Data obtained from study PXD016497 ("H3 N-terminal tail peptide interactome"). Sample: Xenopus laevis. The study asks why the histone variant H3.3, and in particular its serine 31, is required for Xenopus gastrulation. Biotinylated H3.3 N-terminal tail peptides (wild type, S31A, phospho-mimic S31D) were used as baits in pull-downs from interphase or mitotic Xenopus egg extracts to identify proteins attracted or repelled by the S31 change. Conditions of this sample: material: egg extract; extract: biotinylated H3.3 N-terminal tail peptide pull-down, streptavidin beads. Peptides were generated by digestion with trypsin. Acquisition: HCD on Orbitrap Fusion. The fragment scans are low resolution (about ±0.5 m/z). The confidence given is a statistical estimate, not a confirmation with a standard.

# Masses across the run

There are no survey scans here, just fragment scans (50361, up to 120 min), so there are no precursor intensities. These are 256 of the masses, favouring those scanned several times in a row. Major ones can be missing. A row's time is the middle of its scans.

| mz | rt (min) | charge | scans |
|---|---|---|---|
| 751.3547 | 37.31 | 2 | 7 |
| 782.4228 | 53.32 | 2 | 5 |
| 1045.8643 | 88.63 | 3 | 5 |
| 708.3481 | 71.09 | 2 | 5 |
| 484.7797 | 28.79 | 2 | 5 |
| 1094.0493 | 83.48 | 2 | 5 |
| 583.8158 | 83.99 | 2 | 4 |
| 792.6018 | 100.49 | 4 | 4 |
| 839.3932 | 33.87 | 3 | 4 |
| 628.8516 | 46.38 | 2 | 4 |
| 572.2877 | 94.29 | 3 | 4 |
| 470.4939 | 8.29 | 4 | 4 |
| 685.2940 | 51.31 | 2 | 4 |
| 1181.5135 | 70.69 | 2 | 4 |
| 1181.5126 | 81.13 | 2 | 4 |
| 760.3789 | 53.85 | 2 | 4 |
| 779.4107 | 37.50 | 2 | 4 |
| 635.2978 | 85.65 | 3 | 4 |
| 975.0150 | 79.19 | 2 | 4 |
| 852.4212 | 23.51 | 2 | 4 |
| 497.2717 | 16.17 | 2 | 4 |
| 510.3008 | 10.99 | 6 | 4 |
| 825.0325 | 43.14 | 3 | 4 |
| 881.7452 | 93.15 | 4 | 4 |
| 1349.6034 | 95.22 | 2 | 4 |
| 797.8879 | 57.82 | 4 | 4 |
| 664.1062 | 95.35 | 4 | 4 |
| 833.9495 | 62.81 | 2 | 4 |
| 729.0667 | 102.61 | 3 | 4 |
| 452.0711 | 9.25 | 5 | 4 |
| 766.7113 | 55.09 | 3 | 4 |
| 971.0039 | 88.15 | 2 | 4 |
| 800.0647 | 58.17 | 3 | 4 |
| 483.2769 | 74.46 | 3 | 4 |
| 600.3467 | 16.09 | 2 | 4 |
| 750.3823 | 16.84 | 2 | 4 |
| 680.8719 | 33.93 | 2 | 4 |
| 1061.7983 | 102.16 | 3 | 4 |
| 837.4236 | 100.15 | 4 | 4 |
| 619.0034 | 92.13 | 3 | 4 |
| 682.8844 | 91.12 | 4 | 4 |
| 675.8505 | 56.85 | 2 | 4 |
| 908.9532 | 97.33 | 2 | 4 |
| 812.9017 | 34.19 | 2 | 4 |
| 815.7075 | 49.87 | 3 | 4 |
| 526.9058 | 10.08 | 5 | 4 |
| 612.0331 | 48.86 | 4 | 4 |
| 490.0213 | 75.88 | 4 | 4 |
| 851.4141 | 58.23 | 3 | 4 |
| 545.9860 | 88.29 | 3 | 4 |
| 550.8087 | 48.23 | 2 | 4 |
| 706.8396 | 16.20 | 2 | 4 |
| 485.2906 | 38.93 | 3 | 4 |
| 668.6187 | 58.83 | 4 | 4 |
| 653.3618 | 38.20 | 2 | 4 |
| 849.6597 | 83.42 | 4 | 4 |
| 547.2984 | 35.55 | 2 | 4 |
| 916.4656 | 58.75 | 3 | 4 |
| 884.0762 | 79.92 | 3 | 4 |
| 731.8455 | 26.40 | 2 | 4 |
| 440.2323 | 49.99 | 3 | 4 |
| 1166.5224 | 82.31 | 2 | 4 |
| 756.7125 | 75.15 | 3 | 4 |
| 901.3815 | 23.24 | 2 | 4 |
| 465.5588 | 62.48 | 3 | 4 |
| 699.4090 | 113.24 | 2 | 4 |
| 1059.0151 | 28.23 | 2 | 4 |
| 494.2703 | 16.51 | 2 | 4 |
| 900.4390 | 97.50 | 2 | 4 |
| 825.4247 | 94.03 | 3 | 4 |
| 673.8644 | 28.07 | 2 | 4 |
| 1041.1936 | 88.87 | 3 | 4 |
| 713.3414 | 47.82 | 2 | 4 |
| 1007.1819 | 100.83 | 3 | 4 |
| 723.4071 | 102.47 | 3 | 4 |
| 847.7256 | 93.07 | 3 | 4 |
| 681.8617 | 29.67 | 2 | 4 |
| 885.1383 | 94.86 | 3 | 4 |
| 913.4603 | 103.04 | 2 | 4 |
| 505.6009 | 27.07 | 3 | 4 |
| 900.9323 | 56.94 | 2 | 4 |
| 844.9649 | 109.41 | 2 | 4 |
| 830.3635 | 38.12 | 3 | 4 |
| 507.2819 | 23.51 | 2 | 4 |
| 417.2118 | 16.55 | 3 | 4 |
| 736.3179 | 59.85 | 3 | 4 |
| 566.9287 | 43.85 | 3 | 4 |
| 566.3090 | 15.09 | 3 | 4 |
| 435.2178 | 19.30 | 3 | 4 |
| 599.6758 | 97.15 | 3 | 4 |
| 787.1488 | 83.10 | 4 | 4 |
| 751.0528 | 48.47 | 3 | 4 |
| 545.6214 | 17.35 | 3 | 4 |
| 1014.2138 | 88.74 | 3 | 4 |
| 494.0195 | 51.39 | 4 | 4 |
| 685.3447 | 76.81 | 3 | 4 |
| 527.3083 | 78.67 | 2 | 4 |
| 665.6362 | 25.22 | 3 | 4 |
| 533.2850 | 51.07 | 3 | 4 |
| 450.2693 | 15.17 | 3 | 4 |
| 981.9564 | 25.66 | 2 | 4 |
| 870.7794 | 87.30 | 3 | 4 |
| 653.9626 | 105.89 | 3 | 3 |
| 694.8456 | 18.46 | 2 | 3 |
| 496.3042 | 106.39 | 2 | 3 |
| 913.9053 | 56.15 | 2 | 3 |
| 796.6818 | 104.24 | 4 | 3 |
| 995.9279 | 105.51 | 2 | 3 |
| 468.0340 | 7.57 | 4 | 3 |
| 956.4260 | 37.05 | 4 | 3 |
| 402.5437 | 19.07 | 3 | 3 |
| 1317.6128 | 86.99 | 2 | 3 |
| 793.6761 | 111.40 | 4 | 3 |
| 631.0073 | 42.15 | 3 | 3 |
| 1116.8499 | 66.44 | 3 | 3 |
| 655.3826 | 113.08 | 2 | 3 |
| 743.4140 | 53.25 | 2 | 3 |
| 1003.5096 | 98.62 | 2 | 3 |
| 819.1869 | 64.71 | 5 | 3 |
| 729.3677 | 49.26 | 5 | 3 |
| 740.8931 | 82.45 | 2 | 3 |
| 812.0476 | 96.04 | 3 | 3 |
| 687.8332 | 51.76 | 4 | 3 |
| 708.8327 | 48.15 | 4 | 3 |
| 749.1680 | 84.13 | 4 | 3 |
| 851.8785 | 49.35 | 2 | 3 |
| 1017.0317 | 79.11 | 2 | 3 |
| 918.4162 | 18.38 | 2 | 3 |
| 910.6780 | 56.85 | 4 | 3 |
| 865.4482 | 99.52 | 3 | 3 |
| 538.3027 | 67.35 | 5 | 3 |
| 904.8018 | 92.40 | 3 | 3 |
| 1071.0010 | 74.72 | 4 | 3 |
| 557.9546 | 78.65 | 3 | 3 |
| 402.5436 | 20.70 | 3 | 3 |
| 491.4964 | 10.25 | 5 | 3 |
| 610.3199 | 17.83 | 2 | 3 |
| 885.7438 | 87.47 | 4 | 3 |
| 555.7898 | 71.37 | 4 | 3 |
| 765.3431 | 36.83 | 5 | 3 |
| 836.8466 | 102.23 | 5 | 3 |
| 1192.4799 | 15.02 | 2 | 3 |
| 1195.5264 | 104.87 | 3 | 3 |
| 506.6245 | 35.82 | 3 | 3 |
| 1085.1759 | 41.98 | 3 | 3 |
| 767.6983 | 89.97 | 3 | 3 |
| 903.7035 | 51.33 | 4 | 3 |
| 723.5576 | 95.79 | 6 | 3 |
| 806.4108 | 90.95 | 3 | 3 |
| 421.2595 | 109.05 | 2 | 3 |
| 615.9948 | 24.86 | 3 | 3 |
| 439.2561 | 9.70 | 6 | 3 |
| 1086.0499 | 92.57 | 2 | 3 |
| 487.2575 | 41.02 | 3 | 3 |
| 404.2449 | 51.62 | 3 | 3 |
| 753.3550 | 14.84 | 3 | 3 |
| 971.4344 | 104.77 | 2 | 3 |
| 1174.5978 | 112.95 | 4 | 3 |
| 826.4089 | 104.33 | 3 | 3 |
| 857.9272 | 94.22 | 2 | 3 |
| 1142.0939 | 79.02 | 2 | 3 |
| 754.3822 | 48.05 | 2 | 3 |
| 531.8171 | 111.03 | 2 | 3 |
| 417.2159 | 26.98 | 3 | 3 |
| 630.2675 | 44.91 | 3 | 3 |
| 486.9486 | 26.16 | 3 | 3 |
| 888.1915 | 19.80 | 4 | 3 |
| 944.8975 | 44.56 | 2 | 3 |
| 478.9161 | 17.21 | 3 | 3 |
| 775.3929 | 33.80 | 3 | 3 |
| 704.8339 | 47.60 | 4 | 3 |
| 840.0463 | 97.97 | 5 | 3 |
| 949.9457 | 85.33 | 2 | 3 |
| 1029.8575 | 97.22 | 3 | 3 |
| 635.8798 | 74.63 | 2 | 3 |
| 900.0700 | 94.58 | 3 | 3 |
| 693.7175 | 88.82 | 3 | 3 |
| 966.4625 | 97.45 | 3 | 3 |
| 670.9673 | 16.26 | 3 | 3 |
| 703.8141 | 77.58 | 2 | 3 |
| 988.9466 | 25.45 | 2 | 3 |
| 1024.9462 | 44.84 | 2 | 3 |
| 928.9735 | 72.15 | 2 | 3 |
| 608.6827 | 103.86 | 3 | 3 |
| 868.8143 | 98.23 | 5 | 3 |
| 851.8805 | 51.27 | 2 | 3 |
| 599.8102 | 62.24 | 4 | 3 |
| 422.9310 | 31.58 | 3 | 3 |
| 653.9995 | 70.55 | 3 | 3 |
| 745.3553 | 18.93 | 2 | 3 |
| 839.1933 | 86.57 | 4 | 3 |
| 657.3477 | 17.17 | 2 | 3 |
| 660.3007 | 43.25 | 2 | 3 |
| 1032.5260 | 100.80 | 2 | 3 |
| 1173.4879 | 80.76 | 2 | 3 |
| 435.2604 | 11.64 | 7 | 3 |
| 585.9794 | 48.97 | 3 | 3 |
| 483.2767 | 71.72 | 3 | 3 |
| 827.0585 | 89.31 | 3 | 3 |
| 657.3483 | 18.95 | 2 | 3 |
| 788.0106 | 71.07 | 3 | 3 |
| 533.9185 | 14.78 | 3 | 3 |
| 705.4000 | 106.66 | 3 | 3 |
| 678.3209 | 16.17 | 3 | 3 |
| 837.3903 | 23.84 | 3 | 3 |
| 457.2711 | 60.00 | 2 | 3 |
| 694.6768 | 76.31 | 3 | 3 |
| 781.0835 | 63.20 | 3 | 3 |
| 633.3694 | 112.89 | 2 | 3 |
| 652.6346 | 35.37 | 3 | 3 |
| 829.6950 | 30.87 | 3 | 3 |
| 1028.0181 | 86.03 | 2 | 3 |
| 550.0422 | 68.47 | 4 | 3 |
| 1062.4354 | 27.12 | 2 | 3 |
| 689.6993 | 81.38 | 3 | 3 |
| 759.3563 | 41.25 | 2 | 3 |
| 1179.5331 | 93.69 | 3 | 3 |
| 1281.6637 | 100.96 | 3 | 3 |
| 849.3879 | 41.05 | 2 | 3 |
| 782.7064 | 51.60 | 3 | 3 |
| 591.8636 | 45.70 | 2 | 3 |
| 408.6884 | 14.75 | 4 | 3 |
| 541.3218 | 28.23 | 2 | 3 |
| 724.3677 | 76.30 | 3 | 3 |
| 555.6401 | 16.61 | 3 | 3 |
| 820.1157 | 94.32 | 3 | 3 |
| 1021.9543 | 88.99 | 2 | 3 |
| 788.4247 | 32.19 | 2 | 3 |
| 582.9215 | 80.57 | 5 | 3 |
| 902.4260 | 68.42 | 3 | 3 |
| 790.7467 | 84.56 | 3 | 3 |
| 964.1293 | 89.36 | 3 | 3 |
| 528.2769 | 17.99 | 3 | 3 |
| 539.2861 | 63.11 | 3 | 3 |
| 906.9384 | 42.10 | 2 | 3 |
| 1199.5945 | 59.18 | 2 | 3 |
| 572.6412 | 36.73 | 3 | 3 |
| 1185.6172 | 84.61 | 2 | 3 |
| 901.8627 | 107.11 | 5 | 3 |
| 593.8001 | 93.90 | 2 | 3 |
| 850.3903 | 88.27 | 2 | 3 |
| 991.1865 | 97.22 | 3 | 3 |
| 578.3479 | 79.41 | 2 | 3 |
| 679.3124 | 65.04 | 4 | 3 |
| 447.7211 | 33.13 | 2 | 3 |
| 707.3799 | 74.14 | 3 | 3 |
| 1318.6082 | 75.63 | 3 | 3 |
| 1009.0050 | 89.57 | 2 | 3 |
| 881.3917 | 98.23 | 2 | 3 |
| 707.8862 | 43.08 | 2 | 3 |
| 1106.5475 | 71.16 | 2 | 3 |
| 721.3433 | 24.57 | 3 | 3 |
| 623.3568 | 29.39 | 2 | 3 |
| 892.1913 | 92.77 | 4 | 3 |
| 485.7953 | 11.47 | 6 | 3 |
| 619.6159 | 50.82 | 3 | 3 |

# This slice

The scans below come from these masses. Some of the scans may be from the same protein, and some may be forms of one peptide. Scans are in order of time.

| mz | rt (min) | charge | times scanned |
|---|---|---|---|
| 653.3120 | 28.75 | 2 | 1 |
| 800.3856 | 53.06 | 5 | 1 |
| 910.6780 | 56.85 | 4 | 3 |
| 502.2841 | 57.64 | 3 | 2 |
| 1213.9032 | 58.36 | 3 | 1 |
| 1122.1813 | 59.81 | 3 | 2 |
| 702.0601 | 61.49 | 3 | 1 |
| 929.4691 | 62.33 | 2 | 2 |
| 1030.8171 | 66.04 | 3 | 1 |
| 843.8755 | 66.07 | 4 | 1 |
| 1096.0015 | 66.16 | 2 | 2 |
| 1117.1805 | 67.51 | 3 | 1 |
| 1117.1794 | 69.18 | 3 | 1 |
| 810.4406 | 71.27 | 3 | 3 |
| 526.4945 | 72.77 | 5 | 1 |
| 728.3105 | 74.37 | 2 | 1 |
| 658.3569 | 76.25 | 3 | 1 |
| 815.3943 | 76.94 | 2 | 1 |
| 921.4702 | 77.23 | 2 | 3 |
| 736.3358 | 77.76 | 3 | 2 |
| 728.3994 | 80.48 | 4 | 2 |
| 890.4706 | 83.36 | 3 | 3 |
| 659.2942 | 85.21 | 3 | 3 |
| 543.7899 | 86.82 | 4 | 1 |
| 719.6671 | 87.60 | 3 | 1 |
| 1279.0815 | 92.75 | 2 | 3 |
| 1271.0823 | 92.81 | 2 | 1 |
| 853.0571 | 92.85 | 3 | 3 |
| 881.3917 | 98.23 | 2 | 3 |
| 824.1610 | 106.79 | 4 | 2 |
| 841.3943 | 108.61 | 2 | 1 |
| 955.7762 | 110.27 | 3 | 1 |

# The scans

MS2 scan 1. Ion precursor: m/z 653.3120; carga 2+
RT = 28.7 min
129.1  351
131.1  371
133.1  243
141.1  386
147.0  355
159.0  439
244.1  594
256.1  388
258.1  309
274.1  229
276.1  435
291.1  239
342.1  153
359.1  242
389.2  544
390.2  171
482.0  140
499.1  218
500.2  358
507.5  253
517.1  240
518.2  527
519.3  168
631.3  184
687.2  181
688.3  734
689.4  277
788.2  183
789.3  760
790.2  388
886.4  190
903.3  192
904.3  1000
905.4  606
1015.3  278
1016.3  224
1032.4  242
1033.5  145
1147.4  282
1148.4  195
Hits:
1) GTDQDTGIQ[+0.9840]LEK (0.98)
Protein: Pyruvate carboxylase (LOC108715122, A0A1L8GCZ4)
Interpreted peaks: 129.1 y(1)-18 | 131.1 a(2) | 141.1 b(2)-18 | 147.0 y(1) | 159.0 b(2) | 256.1 b(3)-18 | 258.1 y(2)-18 | 274.1 b(3) | 276.1 y(2) | 389.2 y(3) | 390.2 y(3) 13C | 499.1 b(5)-18 | 500.2 b(5)-17 or y(4)-18 | 517.1 b(5) | 518.2 y(4) | 519.3 y(4) 13C | 631.3 y(5) | 688.3 y(6) | 689.4 y(6) 13C | 788.2 b(8) | 789.3 y(7) | 790.2 y(7) 13C | 886.4 y(8)-18 | 904.3 y(8) | 905.4 y(8) 13C | 1015.3 y(9)-17 | 1016.3 y(9)-17 13C | 1032.4 y(9) | 1033.5 y(9) 13C | 1147.4 y(10) | 1148.4 y(10) 13C

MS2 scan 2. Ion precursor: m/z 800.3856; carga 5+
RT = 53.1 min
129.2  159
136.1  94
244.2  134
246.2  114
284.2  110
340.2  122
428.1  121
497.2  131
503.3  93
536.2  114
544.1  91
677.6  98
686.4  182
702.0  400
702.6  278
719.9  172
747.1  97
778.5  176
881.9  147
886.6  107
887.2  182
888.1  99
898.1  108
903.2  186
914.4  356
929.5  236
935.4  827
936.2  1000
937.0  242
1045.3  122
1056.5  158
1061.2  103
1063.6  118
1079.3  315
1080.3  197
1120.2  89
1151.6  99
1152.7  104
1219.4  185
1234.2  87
Hits:
1) SGNADVYENEIPGGQYTNLHFQAHSM[+15.9949]GLGNKFKEVK at M+2 (0.65)
2) SGNADVYENEIPGGQYTNLHFQAHSM[+15.9949]GLGN[+0.9840]KFKEVK at M+1 (0.05)
3) SGNADVYENEIP[+15.9949]GGQYTNLHFQAHSMGLGNKFKEVK at M+2 (0.05)
Protein: Pyruvate carboxylase (LOC108715122, A0A1L8GCZ4), if the peptide is right
Interpreted peaks (top candidate): 129.2 y(1)-18 | 136.1 Imm-Y | 246.2 y(2) | 428.1 b(5)-17 | 503.3 y(4) | 544.1 b(6) | 677.6 y(12)^2 | 778.5 y(6) | 881.9 b(24)^3 | 903.2 y(24)^3 | 935.4 y(25)^3 | 1079.3 b(10) | 1080.3 b(10) 13C | 1151.6 y(20)^2 or y(30)^3

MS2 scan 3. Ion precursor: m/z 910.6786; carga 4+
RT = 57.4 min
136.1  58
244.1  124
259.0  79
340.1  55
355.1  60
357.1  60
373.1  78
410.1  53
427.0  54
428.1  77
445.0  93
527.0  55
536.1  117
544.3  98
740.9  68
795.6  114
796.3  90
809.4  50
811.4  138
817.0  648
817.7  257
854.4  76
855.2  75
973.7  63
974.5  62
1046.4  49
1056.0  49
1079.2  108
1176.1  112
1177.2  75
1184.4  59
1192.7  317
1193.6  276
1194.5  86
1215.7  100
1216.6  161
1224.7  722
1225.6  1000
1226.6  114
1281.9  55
Hits:
1) SGNADVYENEIPGGQYTNLHFQAHSM[+15.9949]GLGNKFK (0.90)
Protein: Pyruvate carboxylase (LOC108715122, A0A1L8GCZ4)
Interpreted peaks: 136.1 Imm-Y | 259.0 b(3) | 427.0 b(5)-18 | 428.1 b(5)-17 | 445.0 b(5) | 527.0 b(6)-17 | 536.1 y(4) | 544.3 b(6) | 809.4 y(14)^2 | 817.0 y(22)^3 | 854.4 y(23)^3 | 973.7 y(17)^2 | 1079.2 b(10) | 1176.1 y(21)^2 | 1192.7 b(11) | 1193.6 b(11) 13C | 1215.7 y(22)-18^2 | 1224.7 y(22)^2

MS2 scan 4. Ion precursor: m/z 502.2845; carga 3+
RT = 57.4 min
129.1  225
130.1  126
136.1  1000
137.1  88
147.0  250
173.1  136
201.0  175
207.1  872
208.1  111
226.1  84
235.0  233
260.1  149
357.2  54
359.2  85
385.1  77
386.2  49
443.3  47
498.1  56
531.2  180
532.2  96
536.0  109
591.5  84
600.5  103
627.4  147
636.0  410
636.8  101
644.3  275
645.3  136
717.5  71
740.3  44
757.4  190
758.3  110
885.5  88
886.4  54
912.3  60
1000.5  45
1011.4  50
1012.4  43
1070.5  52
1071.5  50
Hits:
1) AYAEANKILGDVIK (0.99)
Protein: Pyruvate carboxylase (LOC108715122, A0A1L8GCZ4)
Interpreted peaks: 129.1 y(1)-18 | 136.1 Imm-Y | 147.0 y(1) | 207.1 a(2) | 235.0 b(2) | 260.1 y(2) | 359.2 y(3) | 443.3 y(8)^2 | 531.2 y(5) | 536.0 y(10)^2 | 591.5 y(11)-18^2 | 600.5 y(11)^2 | 636.0 y(12)^2 | 644.3 y(6) | 645.3 y(6) 13C | 717.5 y(13)^2 | 740.3 y(7)-17 | 757.4 y(7) | 758.3 y(7) 13C | 885.5 y(8) | 886.4 y(8) 13C | 1070.5 y(10)

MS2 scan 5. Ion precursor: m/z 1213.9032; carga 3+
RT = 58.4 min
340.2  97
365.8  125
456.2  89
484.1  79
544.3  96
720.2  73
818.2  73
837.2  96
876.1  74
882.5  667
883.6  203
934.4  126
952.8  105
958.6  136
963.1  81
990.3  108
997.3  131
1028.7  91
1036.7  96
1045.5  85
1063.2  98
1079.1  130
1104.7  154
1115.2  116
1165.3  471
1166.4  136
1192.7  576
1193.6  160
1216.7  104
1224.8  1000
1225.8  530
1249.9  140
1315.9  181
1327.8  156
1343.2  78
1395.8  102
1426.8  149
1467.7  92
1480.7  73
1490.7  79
Same neutral mass as scan 3, in a different charge state. Shared peaks include that scan's b(6), b(10), b(11) and y(22)^2.
Hits:
1) SGNADVYENEIPGGQYTNLHFQAHSM[+15.9949]GLGNKFK (0.60)
Protein: Pyruvate carboxylase (LOC108715122, A0A1L8GCZ4), if the peptide is right
Interpreted peaks: 544.3 b(6) | 818.2 b(8)-18 | 997.3 y(9) | 1079.1 b(10) | 1165.3 b(32)^3 | 1192.7 b(11) | 1193.6 b(11) 13C | 1224.8 y(22)^2 | 1467.7 b(27)^2 or y(26)^2 | 1480.7 y(13)

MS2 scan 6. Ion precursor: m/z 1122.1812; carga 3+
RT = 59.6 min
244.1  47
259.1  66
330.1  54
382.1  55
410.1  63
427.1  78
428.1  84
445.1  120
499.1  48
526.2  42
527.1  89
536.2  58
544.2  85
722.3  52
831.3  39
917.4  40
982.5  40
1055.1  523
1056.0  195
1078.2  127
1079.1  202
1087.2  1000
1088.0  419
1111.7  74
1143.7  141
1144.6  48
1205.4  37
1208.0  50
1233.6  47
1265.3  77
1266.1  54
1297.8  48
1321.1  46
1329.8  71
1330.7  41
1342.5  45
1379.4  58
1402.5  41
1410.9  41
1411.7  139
Against scan 3, this peptide measures about 275.16 Da lighter. Shared peaks include scan 3's b(3), b(5) and b(6). Moved by the same mass, divided by the ion's charge: that scan's y(22)^2 to 1087.2 (y(20)^2 here).
Hits:
1) SGNADVYENEIPGGQYTNLHFQAHSM[+15.9949]GLGNK (0.90)
Protein: Pyruvate carboxylase (LOC108715122, A0A1L8GCZ4)
Interpreted peaks: 244.1 y(2)-17 | 259.1 b(3) | 330.1 b(4) | 427.1 b(5)-18 | 428.1 b(5)-17 | 445.1 b(5) | 526.2 b(6)-18 | 527.1 b(6)-17 | 544.2 b(6) | 722.3 y(7) | 917.4 y(16)^2 | 1078.2 y(20)-18^2 | 1087.2 y(20)^2 | 1143.7 y(21)^2 | 1205.4 y(11) | 1208.0 y(22)^2 | 1265.3 y(23)^2 | 1329.8 y(24)^2 | 1342.5 y(12)

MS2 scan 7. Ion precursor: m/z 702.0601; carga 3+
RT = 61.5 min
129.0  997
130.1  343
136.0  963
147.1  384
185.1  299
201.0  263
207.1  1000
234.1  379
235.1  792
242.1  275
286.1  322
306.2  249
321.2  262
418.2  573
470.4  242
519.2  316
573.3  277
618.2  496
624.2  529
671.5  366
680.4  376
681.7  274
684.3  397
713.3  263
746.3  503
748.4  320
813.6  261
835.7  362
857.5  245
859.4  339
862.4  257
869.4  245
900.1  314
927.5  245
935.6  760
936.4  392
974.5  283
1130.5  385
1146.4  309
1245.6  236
Relative to scan 4, the neutral mass is about 599.33 Da heavier. Shared peaks include that scan's b(2) and y(1). Moved by the same mass, divided by the ion's charge: scan 4's y(2) to 859.4 (y(8) here), y(5) to 1130.5 (y(11) here), y(10)^2 to 835.7 (y(16)^2 here), y(11)^2 to 900.1 (y(17)^2 here), y(12)^2 to 935.6 (y(18)^2 here).
Hits:
1) AYAEANKILGDVIKVTPSSK (0.99)
Protein: Pyruvate carboxylase (LOC108715122, A0A1L8GCZ4)
Interpreted peaks: 129.0 y(1)-18 | 136.0 Imm-Y | 147.1 y(1) | 207.1 a(2) | 234.1 y(2) | 235.1 b(2) | 306.2 b(3) | 321.2 y(3) | 418.2 y(4) | 519.2 y(5) | 618.2 y(6) | 624.2 y(18)^3 | 746.3 y(7) | 748.4 b(7) | 835.7 y(16)^2 | 859.4 y(8) | 900.1 y(17)^2 | 935.6 y(18)^2 | 974.5 b(9) | 1130.5 y(11) | 1245.6 b(12)

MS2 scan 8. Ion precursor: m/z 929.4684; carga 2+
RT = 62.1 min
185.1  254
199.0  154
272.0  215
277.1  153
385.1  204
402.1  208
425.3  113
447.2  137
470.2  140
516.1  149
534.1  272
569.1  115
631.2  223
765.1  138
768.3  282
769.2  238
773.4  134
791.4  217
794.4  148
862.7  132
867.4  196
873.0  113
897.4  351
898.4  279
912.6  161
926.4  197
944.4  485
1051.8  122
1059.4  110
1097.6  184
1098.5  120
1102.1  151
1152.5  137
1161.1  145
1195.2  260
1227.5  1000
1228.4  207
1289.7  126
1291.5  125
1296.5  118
Hits:
1) IVGDLAQFM[+15.9949]VHNDLNR (0.99)
Protein: Pyruvate carboxylase (LOC108715122, A0A1L8GCZ4)
Interpreted peaks: 185.1 a(2) | 272.0 y(2)-17 | 385.1 b(4) | 402.1 y(3) | 470.2 a(5) | 569.1 b(6) | 631.2 y(5) | 768.3 y(6) | 867.4 y(7) | 873.0 y(15)^2 | 1227.5 b(11) | 1228.4 b(11) 13C | 1289.7 y(10)

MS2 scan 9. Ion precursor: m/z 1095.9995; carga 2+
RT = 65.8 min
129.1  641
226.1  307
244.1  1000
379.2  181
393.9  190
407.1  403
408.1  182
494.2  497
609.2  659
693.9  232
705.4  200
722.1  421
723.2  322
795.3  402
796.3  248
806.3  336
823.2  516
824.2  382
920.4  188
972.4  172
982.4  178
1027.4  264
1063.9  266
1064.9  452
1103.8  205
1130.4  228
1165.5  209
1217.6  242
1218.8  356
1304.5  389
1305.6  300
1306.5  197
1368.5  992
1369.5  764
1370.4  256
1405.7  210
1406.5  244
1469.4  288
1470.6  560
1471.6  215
Hits:
1) SKYDDITPEDIMSAAM[+15.9949]YPK (0.75)
2) SKYDDITPEDIM[+15.9949]SAAMYPK (0.20)
Positional isomers that this scan does not fully resolve.
Protein: Pyruvate carboxylase (LOC108715122, A0A1L8GCZ4)
Interpreted peaks (top candidate): 129.1 y(1)-18 | 226.1 y(2)-18 | 244.1 y(2) | 379.2 b(3) | 407.1 y(3) | 494.2 b(4) | 609.2 b(5) | 722.1 b(6) | 795.3 a(7) | 806.3 b(7)-17 | 823.2 b(7) | 920.4 b(8) | 1027.4 y(9) | 1368.5 y(12) | 1369.5 y(12) 13C | 1469.4 y(13)

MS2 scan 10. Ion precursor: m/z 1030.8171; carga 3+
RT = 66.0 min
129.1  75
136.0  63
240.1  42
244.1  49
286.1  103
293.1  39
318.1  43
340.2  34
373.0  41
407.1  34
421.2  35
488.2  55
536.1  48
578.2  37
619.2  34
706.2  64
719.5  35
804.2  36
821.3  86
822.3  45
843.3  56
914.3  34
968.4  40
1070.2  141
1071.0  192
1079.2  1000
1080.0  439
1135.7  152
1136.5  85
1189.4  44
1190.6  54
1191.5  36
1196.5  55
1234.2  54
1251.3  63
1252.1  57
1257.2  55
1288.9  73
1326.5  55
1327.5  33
Hits:
1) ADVYENEIPGGQYTNLHFQAHSMGLGNK (0.90)
Protein: Pyruvate carboxylase (LOC108715122, A0A1L8GCZ4)
Interpreted peaks: 129.1 y(1)-18 | 136.0 Imm-Y | 244.1 y(2)-17 | 286.1 b(3) | 318.1 y(3) | 421.2 a(4) | 488.2 y(5) | 578.2 b(5) | 619.2 y(6) | 706.2 y(7) | 804.2 b(7)-17 | 821.3 b(7) | 822.3 b(7) 13C | 843.3 y(8) | 914.3 y(9) | 1070.2 y(20)-18^2 | 1079.2 y(20)^2 | 1135.7 y(21)^2 | 1189.4 y(11) | 1257.2 y(23)^2 | 1326.5 y(12) | 1327.5 y(12) 13C

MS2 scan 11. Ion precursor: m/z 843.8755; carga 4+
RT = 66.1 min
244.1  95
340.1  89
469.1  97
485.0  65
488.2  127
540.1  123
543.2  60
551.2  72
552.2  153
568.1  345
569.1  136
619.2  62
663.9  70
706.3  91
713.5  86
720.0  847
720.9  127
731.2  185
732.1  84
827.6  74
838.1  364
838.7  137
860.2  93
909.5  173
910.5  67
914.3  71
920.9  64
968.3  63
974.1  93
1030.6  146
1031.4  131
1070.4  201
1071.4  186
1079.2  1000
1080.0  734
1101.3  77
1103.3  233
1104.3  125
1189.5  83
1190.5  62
Against scan 10, the neutral mass is about 282.04 Da heavier. Recurring here: scan 10's y(5), y(6), y(7), y(9), y(11) and y(20)^2. Shifted by that mass: scan 10's b(3) to 568.1 (b(6) here), b(5) to 860.2 (b(8) here), b(7) to 1103.3 (b(10) here).
Hits:
1) SGNADVYENEIPGGQYTNLHFQAHSMGLGNK with an aluminium ion in place of three protons (+23.958 Da); the site is not settled (0.90)
Protein: Pyruvate carboxylase (LOC108715122, A0A1L8GCZ4)
Interpreted peaks: 244.1 y(2)-17 | 469.1 b(5) | 488.2 y(5) | 540.1 a(6) | 551.2 b(6)-17 | 552.2 y(15)^3 or b(10)^2 | 568.1 b(6) | 569.1 b(6) 13C | 619.2 y(6) | 663.9 y(12)^2 | 706.3 y(7) | 720.0 y(20)^3 | 731.2 b(7) | 732.1 b(7) 13C | 827.6 y(15)^2 | 860.2 b(8) | 909.5 y(16)^2 | 914.3 y(9) | 974.1 b(9) | 1030.6 y(19)^2 | 1079.2 y(20)^2 | 1103.3 b(10) | 1104.3 b(10) 13C | 1189.5 y(11) | 1190.5 y(11) 13C

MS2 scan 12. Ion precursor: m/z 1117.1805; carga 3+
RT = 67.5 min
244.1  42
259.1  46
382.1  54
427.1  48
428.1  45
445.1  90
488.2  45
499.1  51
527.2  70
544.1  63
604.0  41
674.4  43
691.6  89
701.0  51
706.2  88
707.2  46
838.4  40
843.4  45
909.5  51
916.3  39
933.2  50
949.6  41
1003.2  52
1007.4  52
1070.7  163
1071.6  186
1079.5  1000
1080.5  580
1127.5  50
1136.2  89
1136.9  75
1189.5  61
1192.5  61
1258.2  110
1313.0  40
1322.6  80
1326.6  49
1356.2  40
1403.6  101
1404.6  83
Hits:
1) SGNADVYENEIPGGQ[+0.9840]YTNLHFQAHSMGLGNK (0.30)
2) SGNADVYENEIPGGQYTNLHFQAHSMGLGNK at M+1 (0.20)
3) SGNADVYENEIPGGQYTN[+0.9840]LHFQAHSMGLGNK (0.15)
4) SGNADVYEN[+0.9840]EIPGGQYTNLHFQAHSMGLGNK (0.10)
Protein: Pyruvate carboxylase (LOC108715122, A0A1L8GCZ4), if the peptide is right
Interpreted peaks (top candidate): 244.1 y(2)-17 | 259.1 b(3) | 427.1 b(5)-18 | 445.1 b(5) | 488.2 y(5) | 527.2 b(6)-17 | 544.1 b(6) | 706.2 y(7) | 843.4 y(8) | 909.5 y(16)^2 | 1070.7 y(20)-18^2 | 1079.5 y(20)^2 or b(10) | 1136.2 y(21)^2 | 1189.5 y(11) | 1192.5 b(11) | 1326.6 y(12) | 1403.6 b(14) or y(25)^2

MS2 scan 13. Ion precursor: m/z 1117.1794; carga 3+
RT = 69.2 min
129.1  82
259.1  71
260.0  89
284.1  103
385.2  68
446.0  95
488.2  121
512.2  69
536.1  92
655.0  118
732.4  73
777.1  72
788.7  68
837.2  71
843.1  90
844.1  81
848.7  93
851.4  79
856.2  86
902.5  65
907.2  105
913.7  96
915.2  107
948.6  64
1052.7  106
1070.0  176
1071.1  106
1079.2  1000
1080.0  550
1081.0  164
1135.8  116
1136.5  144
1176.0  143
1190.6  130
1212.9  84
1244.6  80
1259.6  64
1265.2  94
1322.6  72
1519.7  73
Compared with scan 11, this peptide measures about 22.96 Da lighter. Recurring here: scan 11's y(5) and y(20)^2. Moved by the same mass: scan 11's b(5) to 446.0, b(8) to 837.2.
Hits:
1) SGN[+0.9840]ADVYENEIPGGQYTNLHFQAHSMGLGNK (0.75)
Protein: Pyruvate carboxylase (LOC108715122, A0A1L8GCZ4), if the peptide is right
Interpreted peaks: 260.0 b(3) | 446.0 b(5) | 488.2 y(5) | 777.1 y(14)^2 | 837.2 b(8) | 843.1 y(8) | 848.7 b(16)^2 | 1070.0 y(20)-18^2 | 1079.2 y(20)^2 | 1135.8 y(21)^2 | 1322.6 b(24)^2

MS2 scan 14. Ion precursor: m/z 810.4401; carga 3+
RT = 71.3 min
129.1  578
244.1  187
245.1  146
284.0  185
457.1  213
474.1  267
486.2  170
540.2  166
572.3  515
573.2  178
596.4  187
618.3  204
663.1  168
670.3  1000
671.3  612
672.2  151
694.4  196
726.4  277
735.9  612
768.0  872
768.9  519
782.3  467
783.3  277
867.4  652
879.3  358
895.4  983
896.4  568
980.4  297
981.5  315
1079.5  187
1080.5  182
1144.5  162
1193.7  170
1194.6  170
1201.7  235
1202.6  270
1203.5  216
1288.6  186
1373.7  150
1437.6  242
Hits:
1) IEGRPGATLPPM[+15.9949]DFSILETKLK (0.90)
Protein: Pyruvate carboxylase (LOC108715122, A0A1L8GCZ4)
Interpreted peaks: 129.1 y(1)-18 | 540.2 y(9)^2 | 618.3 y(5) | 663.1 b(7)-18 | 768.0 y(13)^2 | 782.3 b(8) | 783.3 b(8) 13C | 867.4 a(9) | 895.4 b(9) | 896.4 b(9) 13C | 1193.7 y(10) | 1437.6 y(12)

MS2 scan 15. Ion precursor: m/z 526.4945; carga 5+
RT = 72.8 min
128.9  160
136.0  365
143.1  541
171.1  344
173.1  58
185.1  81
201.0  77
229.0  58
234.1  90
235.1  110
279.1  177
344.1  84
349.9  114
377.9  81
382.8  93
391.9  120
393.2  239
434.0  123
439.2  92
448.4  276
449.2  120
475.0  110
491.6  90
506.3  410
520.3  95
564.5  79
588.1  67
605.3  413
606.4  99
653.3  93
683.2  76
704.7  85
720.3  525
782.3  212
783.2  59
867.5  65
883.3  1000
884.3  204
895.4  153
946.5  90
Hits:
1) IEGRPGATLPPMDFSILETKLKSK (0.90)
Protein: Pyruvate carboxylase (LOC108715122, A0A1L8GCZ4)
Interpreted peaks: 128.9 y(1)-18 | 234.1 y(2) | 344.1 y(3)-18 | 391.9 b(8)^2 | 448.4 b(9)^2 | 653.3 a(7) | 782.3 b(8) | 783.2 b(8) 13C | 895.4 b(9) | 946.5 y(8)

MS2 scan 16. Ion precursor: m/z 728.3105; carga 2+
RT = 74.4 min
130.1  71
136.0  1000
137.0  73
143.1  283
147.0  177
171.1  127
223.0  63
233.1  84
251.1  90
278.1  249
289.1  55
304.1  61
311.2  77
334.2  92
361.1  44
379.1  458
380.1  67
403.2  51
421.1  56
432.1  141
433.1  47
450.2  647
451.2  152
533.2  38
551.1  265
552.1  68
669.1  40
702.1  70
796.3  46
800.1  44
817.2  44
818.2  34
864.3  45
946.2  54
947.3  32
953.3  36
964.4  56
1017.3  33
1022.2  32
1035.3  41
Hits:
1) GLYSAFDC[+47.9847]TATMK (0.90)
Protein: Pyruvate carboxylase (LOC108715122, A0A1L8GCZ4)
Interpreted peaks: 130.1 y(1)-17 | 136.0 Imm-Y | 143.1 a(2) | 147.0 y(1) | 171.1 b(2) | 278.1 y(2) | 334.2 b(3) | 361.1 y(3)-18 | 379.1 y(3) | 380.1 y(3) 13C | 403.2 b(4)-18 | 421.1 b(4) | 432.1 y(4)-18 | 450.2 y(4) | 451.2 y(4) 13C | 533.2 y(5)-18 | 551.1 y(5) | 552.1 y(5) 13C | 702.1 y(6) | 800.1 y(7)-17 | 817.2 y(7) | 946.2 y(8)-18 | 964.4 y(8) | 1017.3 y(9)-18 | 1035.3 y(9)

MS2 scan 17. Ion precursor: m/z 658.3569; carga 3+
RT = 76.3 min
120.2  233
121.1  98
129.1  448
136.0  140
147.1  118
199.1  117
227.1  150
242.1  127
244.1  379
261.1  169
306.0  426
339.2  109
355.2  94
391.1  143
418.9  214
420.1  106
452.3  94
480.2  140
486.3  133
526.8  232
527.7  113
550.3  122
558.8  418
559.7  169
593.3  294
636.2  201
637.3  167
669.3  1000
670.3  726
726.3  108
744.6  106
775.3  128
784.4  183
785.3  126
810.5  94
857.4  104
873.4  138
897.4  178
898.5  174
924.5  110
Hits:
1) AGTHILC[+47.9847]IKDM[+15.9949]AGLLKPK (0.90)
Protein: Pyruvate carboxylase (LOC108715122, A0A1L8GCZ4)
Interpreted peaks: 129.1 b(2) or y(1)-18 | 147.1 y(1) | 227.1 y(2)-17 | 244.1 y(2) | 355.2 y(3)-17 | 452.3 a(5) | 480.2 b(5) | 558.8 y(10)^2 | 593.3 b(6) | 726.3 b(7)-18 or y(7) | 857.4 b(8) | 873.4 y(8)

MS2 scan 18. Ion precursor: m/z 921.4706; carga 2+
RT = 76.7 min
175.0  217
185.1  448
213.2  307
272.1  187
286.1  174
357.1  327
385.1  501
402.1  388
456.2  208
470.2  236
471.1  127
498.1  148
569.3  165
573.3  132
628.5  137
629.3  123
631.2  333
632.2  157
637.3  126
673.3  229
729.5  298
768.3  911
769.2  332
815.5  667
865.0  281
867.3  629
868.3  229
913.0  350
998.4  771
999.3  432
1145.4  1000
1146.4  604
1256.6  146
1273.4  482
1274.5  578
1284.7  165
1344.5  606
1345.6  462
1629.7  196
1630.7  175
Compared with scan 8, this peptide measures about 16.00 Da lighter. The peaks in common include scan 8's b(4), b(6), y(3), y(5), y(6) and y(7). Moved by the same mass, divided by the ion's charge: that scan's y(10) to 1273.4, y(15)^2 to 865.0.
Hits:
1) IVGDLAQFMVHNDLNR (0.99)
Protein: Pyruvate carboxylase (LOC108715122, A0A1L8GCZ4)
Interpreted peaks: 175.0 y(1) | 185.1 a(2) | 213.2 b(2) | 357.1 a(4) | 385.1 b(4) | 402.1 y(3) | 470.2 a(5) | 498.1 b(5) | 569.3 b(6) | 573.3 y(9)^2 | 628.5 y(10)-18^2 | 631.2 y(5) | 632.2 y(5) 13C | 637.3 y(10)^2 | 673.3 y(11)^2 | 729.5 y(12)^2 | 768.3 y(6) | 769.2 y(6) 13C | 815.5 y(14)^2 | 865.0 y(15)^2 | 867.3 y(7) | 868.3 y(7) 13C | 998.4 y(8) | 999.3 y(8) 13C | 1145.4 y(9) | 1146.4 y(9) 13C | 1273.4 y(10) | 1344.5 y(11) | 1345.6 y(11) 13C | 1629.7 y(14) | 1630.7 y(14) 13C

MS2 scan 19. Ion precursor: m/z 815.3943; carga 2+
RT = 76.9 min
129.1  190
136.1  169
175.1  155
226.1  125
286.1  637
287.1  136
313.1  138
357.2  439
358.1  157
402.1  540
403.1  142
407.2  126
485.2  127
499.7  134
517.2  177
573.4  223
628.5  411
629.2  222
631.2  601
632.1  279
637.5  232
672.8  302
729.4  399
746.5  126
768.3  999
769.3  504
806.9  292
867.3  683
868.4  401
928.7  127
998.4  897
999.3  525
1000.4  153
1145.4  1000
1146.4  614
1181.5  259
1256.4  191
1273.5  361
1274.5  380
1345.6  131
Against scan 18, this peptide measures about 212.15 Da lighter. The peaks in common include that scan's y(7), y(8), y(9), y(9)^2, y(10), y(10)^2, y(11)^2 and y(12)^2. Moved by the same mass: scan 18's b(5) to 286.1 (b(3) here), b(6) to 357.2 (b(4) here).
Hits:
1) GDLAQFMVHNDLNR (0.99)
Protein: Pyruvate carboxylase (LOC108715122, A0A1L8GCZ4)
Interpreted peaks: 175.1 y(1) | 286.1 b(3) | 357.2 b(4) | 402.1 y(3) | 403.1 y(3) 13C | 485.2 b(5) | 499.7 y(8)^2 | 517.2 y(4) | 573.4 y(9)^2 | 631.2 y(5) | 637.5 y(10)^2 | 672.8 y(11)^2 | 729.4 y(12)^2 | 768.3 y(6) | 769.3 y(6) 13C | 867.3 y(7) | 868.4 y(7) 13C | 998.4 y(8) | 1145.4 y(9) | 1146.4 y(9) 13C | 1256.4 y(10)-17 | 1273.5 y(10)

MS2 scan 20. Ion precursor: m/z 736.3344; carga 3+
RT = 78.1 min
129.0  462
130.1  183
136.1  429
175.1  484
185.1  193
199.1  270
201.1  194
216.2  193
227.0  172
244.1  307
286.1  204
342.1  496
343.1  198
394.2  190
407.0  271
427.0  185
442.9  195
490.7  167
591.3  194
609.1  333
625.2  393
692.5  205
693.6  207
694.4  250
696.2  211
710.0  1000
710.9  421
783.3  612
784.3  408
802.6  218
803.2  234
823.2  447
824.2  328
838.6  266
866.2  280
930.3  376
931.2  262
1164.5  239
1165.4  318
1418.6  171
Hits:
1) SKYDDITPEDIM[+15.9949]SAAM[+15.9949]YPK (0.99)
Protein: Pyruvate carboxylase (LOC108715122, A0A1L8GCZ4)
Interpreted peaks: 129.0 y(1)-18 | 136.1 Imm-Y | 199.1 b(2)-17 | 216.2 b(2) | 227.0 y(2)-17 | 244.1 y(2) | 407.0 y(3) | 609.1 b(5) | 625.2 y(5) | 692.5 y(12)^2 | 696.2 y(6) | 783.3 y(7) | 823.2 b(7) | 930.3 y(8) | 931.2 y(8) 13C | 1164.5 b(10)

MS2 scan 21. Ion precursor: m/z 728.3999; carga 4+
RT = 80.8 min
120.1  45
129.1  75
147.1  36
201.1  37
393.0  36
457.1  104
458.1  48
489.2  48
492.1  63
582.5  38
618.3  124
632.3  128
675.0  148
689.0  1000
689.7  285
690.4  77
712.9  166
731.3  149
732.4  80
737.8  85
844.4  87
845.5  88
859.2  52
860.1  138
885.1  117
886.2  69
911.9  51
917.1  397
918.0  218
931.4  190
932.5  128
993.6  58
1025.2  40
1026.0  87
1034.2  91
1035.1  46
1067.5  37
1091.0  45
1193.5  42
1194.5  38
Hits:
1) DLPRIEGRPGATLPPM[+15.9949]DFSILETKLK (0.99)
Protein: Pyruvate carboxylase (LOC108715122, A0A1L8GCZ4)
Interpreted peaks: 120.1 Imm-F | 129.1 y(1)-18 | 147.1 y(1) | 201.1 a(2) | 489.2 y(4) | 618.3 y(5) | 632.3 b(12)^2 | 689.0 b(13)^2 | 689.7 b(19)^3 | 731.3 y(6) | 732.4 y(6) 13C | 737.8 b(14)^2 | 844.4 y(7) | 859.2 b(16)^2 | 917.1 b(17)^2 | 931.4 y(8) | 932.5 y(8) 13C | 1034.2 b(19)^2 | 1193.5 y(10) | 1194.5 y(10) 13C

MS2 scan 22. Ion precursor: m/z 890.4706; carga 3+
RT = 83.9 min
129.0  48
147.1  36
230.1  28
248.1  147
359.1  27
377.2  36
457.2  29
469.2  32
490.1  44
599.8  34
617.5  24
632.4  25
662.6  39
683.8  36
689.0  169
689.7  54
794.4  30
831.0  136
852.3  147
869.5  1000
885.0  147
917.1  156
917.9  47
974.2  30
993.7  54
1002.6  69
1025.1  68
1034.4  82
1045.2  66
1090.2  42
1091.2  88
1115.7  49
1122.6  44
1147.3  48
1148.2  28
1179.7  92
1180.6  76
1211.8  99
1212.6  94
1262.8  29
Relative to scan 21, this peptide measures about 241.18 Da lighter. Recurring here: scan 21's b(12)^2, b(13)^2, b(17)^2 and y(1). Shifted by that mass: that scan's y(4) to 248.1 (y(2) here), y(5) to 377.2 (y(3) here), y(6) to 490.1 (y(4) here).
Hits:
1) DLPRIEGRPGATLPPM[+15.9949]DFSILETK (0.90)
Protein: Pyruvate carboxylase (LOC108715122, A0A1L8GCZ4)
Interpreted peaks: 129.0 y(1)-18 | 147.1 y(1) | 230.1 y(2)-18 | 248.1 y(2) | 359.1 y(3)-18 | 377.2 y(3) | 469.2 b(8)^2 | 490.1 y(4) | 632.4 b(12)^2 | 689.0 b(13)^2 | 852.3 y(23)^3 | 917.1 b(17)^2 | 1025.1 b(19)-18^2 | 1034.4 b(9) | 1211.8 b(22)^2

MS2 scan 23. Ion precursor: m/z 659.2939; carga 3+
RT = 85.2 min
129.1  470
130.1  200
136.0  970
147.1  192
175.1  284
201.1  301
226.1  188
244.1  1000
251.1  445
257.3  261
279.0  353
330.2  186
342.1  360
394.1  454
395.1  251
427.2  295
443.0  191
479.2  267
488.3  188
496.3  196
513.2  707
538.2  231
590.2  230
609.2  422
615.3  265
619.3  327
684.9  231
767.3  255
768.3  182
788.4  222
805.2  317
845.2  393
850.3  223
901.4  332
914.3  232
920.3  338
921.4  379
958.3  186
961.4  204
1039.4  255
Hits:
1) YDDITPEDIM[+15.9949]SAAMYPK (0.99)
Protein: Pyruvate carboxylase (LOC108715122, A0A1L8GCZ4)
Interpreted peaks: 129.1 y(1)-18 | 136.0 Imm-Y | 147.1 y(1) | 226.1 y(2)-18 | 244.1 y(2) | 251.1 a(2) | 279.0 b(2) | 394.1 b(3) | 479.2 a(4) | 538.2 y(4) | 590.2 b(5)-18 | 609.2 y(5) | 684.9 y(12)^2 | 767.3 y(7) | 914.3 y(8)

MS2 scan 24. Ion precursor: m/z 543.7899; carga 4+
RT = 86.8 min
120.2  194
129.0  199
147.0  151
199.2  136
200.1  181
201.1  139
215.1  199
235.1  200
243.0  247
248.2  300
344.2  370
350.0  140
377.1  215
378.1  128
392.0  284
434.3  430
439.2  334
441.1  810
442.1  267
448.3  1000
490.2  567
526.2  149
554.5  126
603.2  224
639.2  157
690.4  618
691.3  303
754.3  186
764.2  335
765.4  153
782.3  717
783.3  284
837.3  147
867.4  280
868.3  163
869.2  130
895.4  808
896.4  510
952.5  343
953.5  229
Against scan 15, the neutral mass is about 456.31 Da lighter. The peaks in common include that scan's b(8), b(9) and b(9)^2. Shifted by that mass: that scan's y(8) to 490.2 (y(4) here).
Hits:
1) IEGRPGATLPPMDFSILETK (0.99)
Protein: Pyruvate carboxylase (LOC108715122, A0A1L8GCZ4)
Interpreted peaks: 129.0 y(1)-18 | 147.0 y(1) | 215.1 a(2) | 243.0 b(2) | 248.2 y(2) | 377.1 y(3) | 448.3 b(9)^2 | 490.2 y(4) | 603.2 y(5) | 639.2 y(11)^2 | 690.4 y(6) | 691.3 y(6) 13C | 754.3 a(8) | 782.3 b(8) | 783.3 b(8) 13C | 837.3 y(7) | 867.4 a(9) | 895.4 b(9) | 896.4 b(9) 13C | 952.5 y(8) | 953.5 y(8) 13C

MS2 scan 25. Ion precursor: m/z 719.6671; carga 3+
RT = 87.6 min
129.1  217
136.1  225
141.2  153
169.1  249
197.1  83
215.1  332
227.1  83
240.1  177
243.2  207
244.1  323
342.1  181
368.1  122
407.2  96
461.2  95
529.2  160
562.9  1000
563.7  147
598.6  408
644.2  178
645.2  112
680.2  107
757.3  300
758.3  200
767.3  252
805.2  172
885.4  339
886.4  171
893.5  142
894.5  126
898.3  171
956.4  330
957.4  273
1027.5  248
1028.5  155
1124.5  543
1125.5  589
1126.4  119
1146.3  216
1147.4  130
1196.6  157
Hits:
1) SKYDDIT[-18.0106]PEDIMSAAMYPK (0.10)
2) SKYD[-18.0106]DITPEDIMSAAMYPK (0.10)
3) SKYDD[-18.0106]ITPEDIMSAAMYPK (0.10)
4) S[-18.0106]KYDDITPEDIMSAAMYPK (0.05)
Positional isomers that this scan does not fully resolve.
Protein: Pyruvate carboxylase (LOC108715122, A0A1L8GCZ4), if the peptide is right
Interpreted peaks (top candidate): 129.1 y(1)-18 | 136.1 Imm-Y | 227.1 y(2)-17 | 244.1 y(2) | 407.2 y(3) | 563.7 y(10)^2 | 680.2 y(6) | 767.3 y(7) | 805.2 b(7) | 898.3 y(8) | 1146.3 b(10) | 1147.4 b(10) 13C

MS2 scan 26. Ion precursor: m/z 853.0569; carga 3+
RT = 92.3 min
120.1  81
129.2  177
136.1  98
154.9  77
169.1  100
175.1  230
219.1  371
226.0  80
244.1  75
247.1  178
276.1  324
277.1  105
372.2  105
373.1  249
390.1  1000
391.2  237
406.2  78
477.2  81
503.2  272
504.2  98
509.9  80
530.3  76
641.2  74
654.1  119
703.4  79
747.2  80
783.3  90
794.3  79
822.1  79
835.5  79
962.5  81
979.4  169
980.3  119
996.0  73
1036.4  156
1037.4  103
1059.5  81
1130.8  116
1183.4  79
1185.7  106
Hits:
1) VFEEYKDFSTQFGPVEC[+47.9847]LNTR (0.90)
Protein: Pyruvate carboxylase (LOC108715122, A0A1L8GCZ4)
Interpreted peaks: 120.1 Imm-F | 136.1 Imm-Y | 175.1 y(1) | 219.1 a(2) | 247.1 b(2) | 276.1 y(2) | 373.1 y(3)-17 | 390.1 y(3) | 391.2 y(3) 13C | 477.2 a(4) | 503.2 y(4) | 504.2 y(4) 13C | 654.1 y(5) | 783.3 y(6) | 979.4 y(8) | 980.3 y(8) 13C | 1036.4 y(9) | 1037.4 y(9) 13C | 1183.4 y(10)

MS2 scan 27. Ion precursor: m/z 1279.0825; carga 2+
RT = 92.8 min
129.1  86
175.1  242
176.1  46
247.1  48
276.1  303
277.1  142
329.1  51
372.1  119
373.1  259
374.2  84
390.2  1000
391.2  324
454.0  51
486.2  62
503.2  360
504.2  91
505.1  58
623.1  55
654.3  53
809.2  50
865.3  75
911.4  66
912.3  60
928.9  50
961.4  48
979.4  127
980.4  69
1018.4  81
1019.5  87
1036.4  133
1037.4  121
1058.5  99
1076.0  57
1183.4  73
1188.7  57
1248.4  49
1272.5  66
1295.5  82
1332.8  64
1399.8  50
The same neutral mass as scan 26, at another charge and at about the same time. The peaks in common include that scan's y(1), y(2), y(3), y(4), y(5), y(8), y(9) and y(10).
Hits:
1) VFEEYKDFSTQFGPVEC[+47.9847]LNTR (0.90)
Protein: Pyruvate carboxylase (LOC108715122, A0A1L8GCZ4)
Interpreted peaks: 175.1 y(1) | 247.1 b(2) | 276.1 y(2) | 372.1 y(3)-18 | 373.1 y(3)-17 | 374.2 y(3)-17 13C | 390.2 y(3) | 391.2 y(3) 13C | 486.2 y(4)-17 | 503.2 y(4) | 504.2 y(4) 13C | 654.3 y(5) | 865.3 y(7)-17 | 911.4 b(7) | 961.4 y(8)-18 | 979.4 y(8) | 980.4 y(8) 13C | 1018.4 y(9)-18 | 1019.5 y(9)-17 or b(17)-17^2 | 1036.4 y(9) | 1058.5 b(8) | 1183.4 y(10)

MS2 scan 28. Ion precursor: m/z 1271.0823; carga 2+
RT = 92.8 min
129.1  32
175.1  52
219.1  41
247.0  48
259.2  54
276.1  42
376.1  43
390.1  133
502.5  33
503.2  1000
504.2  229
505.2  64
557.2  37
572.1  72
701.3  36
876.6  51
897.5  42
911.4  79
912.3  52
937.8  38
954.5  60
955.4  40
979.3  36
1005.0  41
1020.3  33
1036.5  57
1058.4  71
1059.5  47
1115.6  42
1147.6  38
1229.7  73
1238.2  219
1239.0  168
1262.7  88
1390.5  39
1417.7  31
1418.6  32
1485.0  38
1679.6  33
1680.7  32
Against scan 26, this peptide measures about 16.00 Da lighter. Shared peaks include scan 26's b(2), y(1), y(2), y(3) and y(4). Shifted by that mass: scan 26's y(9) to 1020.3.
Hits:
1) VFEEYKDFSTQFGPVEC[+31.9898]LNTR (0.80)
Protein: Pyruvate carboxylase (LOC108715122, A0A1L8GCZ4), if the peptide is right
Interpreted peaks: 175.1 y(1) | 219.1 a(2) | 247.0 b(2) | 259.2 y(2)-17 | 276.1 y(2) | 376.1 b(3) | 390.1 y(3) | 503.2 y(4) | 504.2 y(4) 13C | 505.2 b(4) | 911.4 b(7) | 912.3 b(7) 13C | 1020.3 y(9) | 1058.4 b(8) | 1059.5 b(8) 13C | 1262.7 precursor-17^2

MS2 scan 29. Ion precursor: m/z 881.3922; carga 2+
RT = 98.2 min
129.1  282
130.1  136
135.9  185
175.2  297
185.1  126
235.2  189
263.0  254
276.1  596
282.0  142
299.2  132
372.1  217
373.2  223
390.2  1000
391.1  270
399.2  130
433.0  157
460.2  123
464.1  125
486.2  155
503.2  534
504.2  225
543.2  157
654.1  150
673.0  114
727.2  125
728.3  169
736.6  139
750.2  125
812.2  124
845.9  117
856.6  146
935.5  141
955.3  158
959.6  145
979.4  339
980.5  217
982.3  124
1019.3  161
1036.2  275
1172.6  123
Compared with scan 26, the neutral mass is about 795.38 Da lighter. Shared peaks include scan 26's y(1), y(2), y(3), y(4), y(5), y(8) and y(9).
Hits:
1) DFSTQFGPVEC[+47.9847]LNTR (0.90)
Protein: Pyruvate carboxylase (LOC108715122, A0A1L8GCZ4)
Interpreted peaks: 175.2 y(1) | 235.2 a(2) | 263.0 b(2) | 276.1 y(2) | 372.1 y(3)-18 | 373.2 y(3)-17 | 390.2 y(3) | 391.1 y(3) 13C | 433.0 b(4)-18 | 486.2 y(4)-17 | 503.2 y(4) | 504.2 y(4) 13C | 654.1 y(5) | 750.2 y(13)^2 | 979.4 y(8) | 980.5 y(8) 13C | 1019.3 y(9)-17 | 1036.2 y(9)

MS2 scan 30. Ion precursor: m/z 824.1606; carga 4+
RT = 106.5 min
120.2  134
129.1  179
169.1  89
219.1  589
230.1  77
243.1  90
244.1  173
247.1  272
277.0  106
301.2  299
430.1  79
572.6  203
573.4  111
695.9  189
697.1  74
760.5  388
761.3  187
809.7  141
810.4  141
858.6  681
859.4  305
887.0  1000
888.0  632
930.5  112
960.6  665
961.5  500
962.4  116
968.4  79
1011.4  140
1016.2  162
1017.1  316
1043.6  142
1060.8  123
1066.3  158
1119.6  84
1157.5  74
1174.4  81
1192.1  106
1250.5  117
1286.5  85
Hits:
1) VFEEYKDFSTQFGPVECLNTRLFLEGPK (0.99)
Protein: Pyruvate carboxylase (LOC108715122, A0A1L8GCZ4)
Interpreted peaks: 120.2 Imm-F | 129.1 y(1)-18 | 219.1 a(2) | 230.1 b(2)-17 | 244.1 y(2) | 247.1 b(2) | 301.2 y(3) | 430.1 y(4) | 572.6 y(15)^3 | 573.4 b(9)^2 | 695.9 y(12)^2 | 760.5 y(13)^2 | 809.7 y(14)^2 | 858.6 y(15)^2 | 887.0 y(16)^2 | 930.5 y(24)^3 | 960.6 y(17)^2 | 1043.6 y(9)-17 | 1060.8 y(9) or b(18)^2 | 1157.5 y(10)-17 | 1174.4 y(10) | 1192.1 y(21)^2

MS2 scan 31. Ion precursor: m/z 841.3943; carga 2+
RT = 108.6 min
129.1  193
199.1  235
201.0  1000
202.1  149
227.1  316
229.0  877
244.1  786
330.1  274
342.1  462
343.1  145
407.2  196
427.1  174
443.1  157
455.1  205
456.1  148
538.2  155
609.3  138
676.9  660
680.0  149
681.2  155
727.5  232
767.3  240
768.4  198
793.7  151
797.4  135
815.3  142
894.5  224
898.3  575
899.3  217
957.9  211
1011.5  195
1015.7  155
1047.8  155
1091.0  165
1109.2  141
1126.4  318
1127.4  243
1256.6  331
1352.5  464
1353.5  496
Compared with scan 23, the neutral mass is about 294.09 Da lighter. Recurring here: scan 23's y(2), y(5) and y(7).
Hits:
1) DITPEDIMSAAMYPK (0.99)
Protein: Pyruvate carboxylase (LOC108715122, A0A1L8GCZ4)
Interpreted peaks: 129.1 y(1)-18 | 201.0 a(2) | 229.0 b(2) | 244.1 y(2) | 330.1 b(3) | 407.2 y(3) | 427.1 b(4) | 538.2 y(4) or b(5)-18 | 609.3 y(5) | 676.9 y(12)^2 | 727.5 y(13)^2 | 767.3 y(7) | 898.3 y(8) | 899.3 y(8) 13C | 1011.5 y(9) | 1126.4 y(10) | 1127.4 y(10) 13C | 1352.5 y(12)

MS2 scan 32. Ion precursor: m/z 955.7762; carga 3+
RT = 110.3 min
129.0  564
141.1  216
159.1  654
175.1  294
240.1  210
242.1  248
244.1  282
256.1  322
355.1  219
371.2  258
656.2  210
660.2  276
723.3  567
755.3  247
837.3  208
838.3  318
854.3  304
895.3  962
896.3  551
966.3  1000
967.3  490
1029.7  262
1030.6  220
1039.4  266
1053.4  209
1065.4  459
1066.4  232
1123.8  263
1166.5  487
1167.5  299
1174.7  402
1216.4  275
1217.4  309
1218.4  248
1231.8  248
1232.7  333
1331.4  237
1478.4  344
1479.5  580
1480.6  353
Hits: no confident match

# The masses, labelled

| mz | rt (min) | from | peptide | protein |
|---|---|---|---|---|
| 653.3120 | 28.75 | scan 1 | GTDQDTGIQ[+0.9840]LEK | Pyruvate carboxylase (A0A1L8GCZ4) |
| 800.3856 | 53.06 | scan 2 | SGNADVYENEIPGGQYTNLHFQAHSM[+15.9949]GLGNKFKEVK at M+2 (uncertain) | Pyruvate carboxylase (A0A1L8GCZ4), if the peptide is right |
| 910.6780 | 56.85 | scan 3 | SGNADVYENEIPGGQYTNLHFQAHSM[+15.9949]GLGNKFK | Pyruvate carboxylase (A0A1L8GCZ4) |
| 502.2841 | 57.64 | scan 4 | AYAEANKILGDVIK | Pyruvate carboxylase (A0A1L8GCZ4) |
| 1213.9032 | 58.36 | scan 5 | SGNADVYENEIPGGQYTNLHFQAHSM[+15.9949]GLGNKFK (uncertain) | Pyruvate carboxylase (A0A1L8GCZ4), if the peptide is right |
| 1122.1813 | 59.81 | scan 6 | SGNADVYENEIPGGQYTNLHFQAHSM[+15.9949]GLGNK | Pyruvate carboxylase (A0A1L8GCZ4) |
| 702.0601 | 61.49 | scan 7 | AYAEANKILGDVIKVTPSSK | Pyruvate carboxylase (A0A1L8GCZ4) |
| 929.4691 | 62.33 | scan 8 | IVGDLAQFM[+15.9949]VHNDLNR | Pyruvate carboxylase (A0A1L8GCZ4) |
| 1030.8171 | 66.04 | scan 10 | ADVYENEIPGGQYTNLHFQAHSMGLGNK | Pyruvate carboxylase (A0A1L8GCZ4) |
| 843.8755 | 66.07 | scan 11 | SGNADVYENEIPGGQYTNLHFQAHSMGLGNK plus an aluminium ion in place of three protons (+23.958 Da), site not determined | Pyruvate carboxylase (A0A1L8GCZ4) |
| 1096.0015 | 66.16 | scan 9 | SKYDDITPEDIMSAAM[+15.9949]YPK (site uncertain) | Pyruvate carboxylase (A0A1L8GCZ4) |
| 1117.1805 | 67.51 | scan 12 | SGNADVYENEIPGGQ[+0.9840]YTNLHFQAHSMGLGNK (only a guess) | Pyruvate carboxylase (A0A1L8GCZ4), if the peptide is right |
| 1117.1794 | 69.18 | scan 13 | SGN[+0.9840]ADVYENEIPGGQYTNLHFQAHSMGLGNK (uncertain) | Pyruvate carboxylase (A0A1L8GCZ4), if the peptide is right |
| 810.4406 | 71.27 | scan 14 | IEGRPGATLPPM[+15.9949]DFSILETKLK | Pyruvate carboxylase (A0A1L8GCZ4) |
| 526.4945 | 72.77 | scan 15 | IEGRPGATLPPMDFSILETKLKSK | Pyruvate carboxylase (A0A1L8GCZ4) |
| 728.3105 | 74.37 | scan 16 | GLYSAFDC[+47.9847]TATMK | Pyruvate carboxylase (A0A1L8GCZ4) |
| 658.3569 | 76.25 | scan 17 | AGTHILC[+47.9847]IKDM[+15.9949]AGLLKPK | Pyruvate carboxylase (A0A1L8GCZ4) |
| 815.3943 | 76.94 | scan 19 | GDLAQFMVHNDLNR | Pyruvate carboxylase (A0A1L8GCZ4) |
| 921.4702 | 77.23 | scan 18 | IVGDLAQFMVHNDLNR | Pyruvate carboxylase (A0A1L8GCZ4) |
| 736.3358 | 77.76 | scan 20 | SKYDDITPEDIM[+15.9949]SAAM[+15.9949]YPK | Pyruvate carboxylase (A0A1L8GCZ4) |
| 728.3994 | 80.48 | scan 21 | DLPRIEGRPGATLPPM[+15.9949]DFSILETKLK | Pyruvate carboxylase (A0A1L8GCZ4) |
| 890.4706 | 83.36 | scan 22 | DLPRIEGRPGATLPPM[+15.9949]DFSILETK | Pyruvate carboxylase (A0A1L8GCZ4) |
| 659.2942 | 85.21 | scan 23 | YDDITPEDIM[+15.9949]SAAMYPK | Pyruvate carboxylase (A0A1L8GCZ4) |
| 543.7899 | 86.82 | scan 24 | IEGRPGATLPPMDFSILETK | Pyruvate carboxylase (A0A1L8GCZ4) |
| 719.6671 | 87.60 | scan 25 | SKYDDIT[-18.0106]PEDIMSAAMYPK (only a guess) | Pyruvate carboxylase (A0A1L8GCZ4), if the peptide is right |
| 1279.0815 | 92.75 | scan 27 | VFEEYKDFSTQFGPVEC[+47.9847]LNTR | Pyruvate carboxylase (A0A1L8GCZ4) |
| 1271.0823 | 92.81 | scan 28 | VFEEYKDFSTQFGPVEC[+31.9898]LNTR (uncertain) | Pyruvate carboxylase (A0A1L8GCZ4), if the peptide is right |
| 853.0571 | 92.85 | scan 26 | VFEEYKDFSTQFGPVEC[+47.9847]LNTR | Pyruvate carboxylase (A0A1L8GCZ4) |
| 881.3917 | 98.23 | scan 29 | DFSTQFGPVEC[+47.9847]LNTR | Pyruvate carboxylase (A0A1L8GCZ4) |
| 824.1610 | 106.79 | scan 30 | VFEEYKDFSTQFGPVECLNTRLFLEGPK | Pyruvate carboxylase (A0A1L8GCZ4) |
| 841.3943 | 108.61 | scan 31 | DITPEDIMSAAMYPK | Pyruvate carboxylase (A0A1L8GCZ4) |
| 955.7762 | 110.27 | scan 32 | unknown | - |

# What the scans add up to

- Scans 1, 3, 4, 6, 7, 8, 9, 10, 11, 14, 15, 16, 17, 18, 19, 20, 21, 22, 23, 24, 26, 27, 29, 30 and 31: 21 peptides of Pyruvate carboxylase (LOC108715122, A0A1L8GCZ4). These scans cover residues 733-750, 819-830, 843-888, 893-928 and 970-1042 of its 1177 residues. Scans 2, 5, 12, 13, 25 and 28 may belong here too.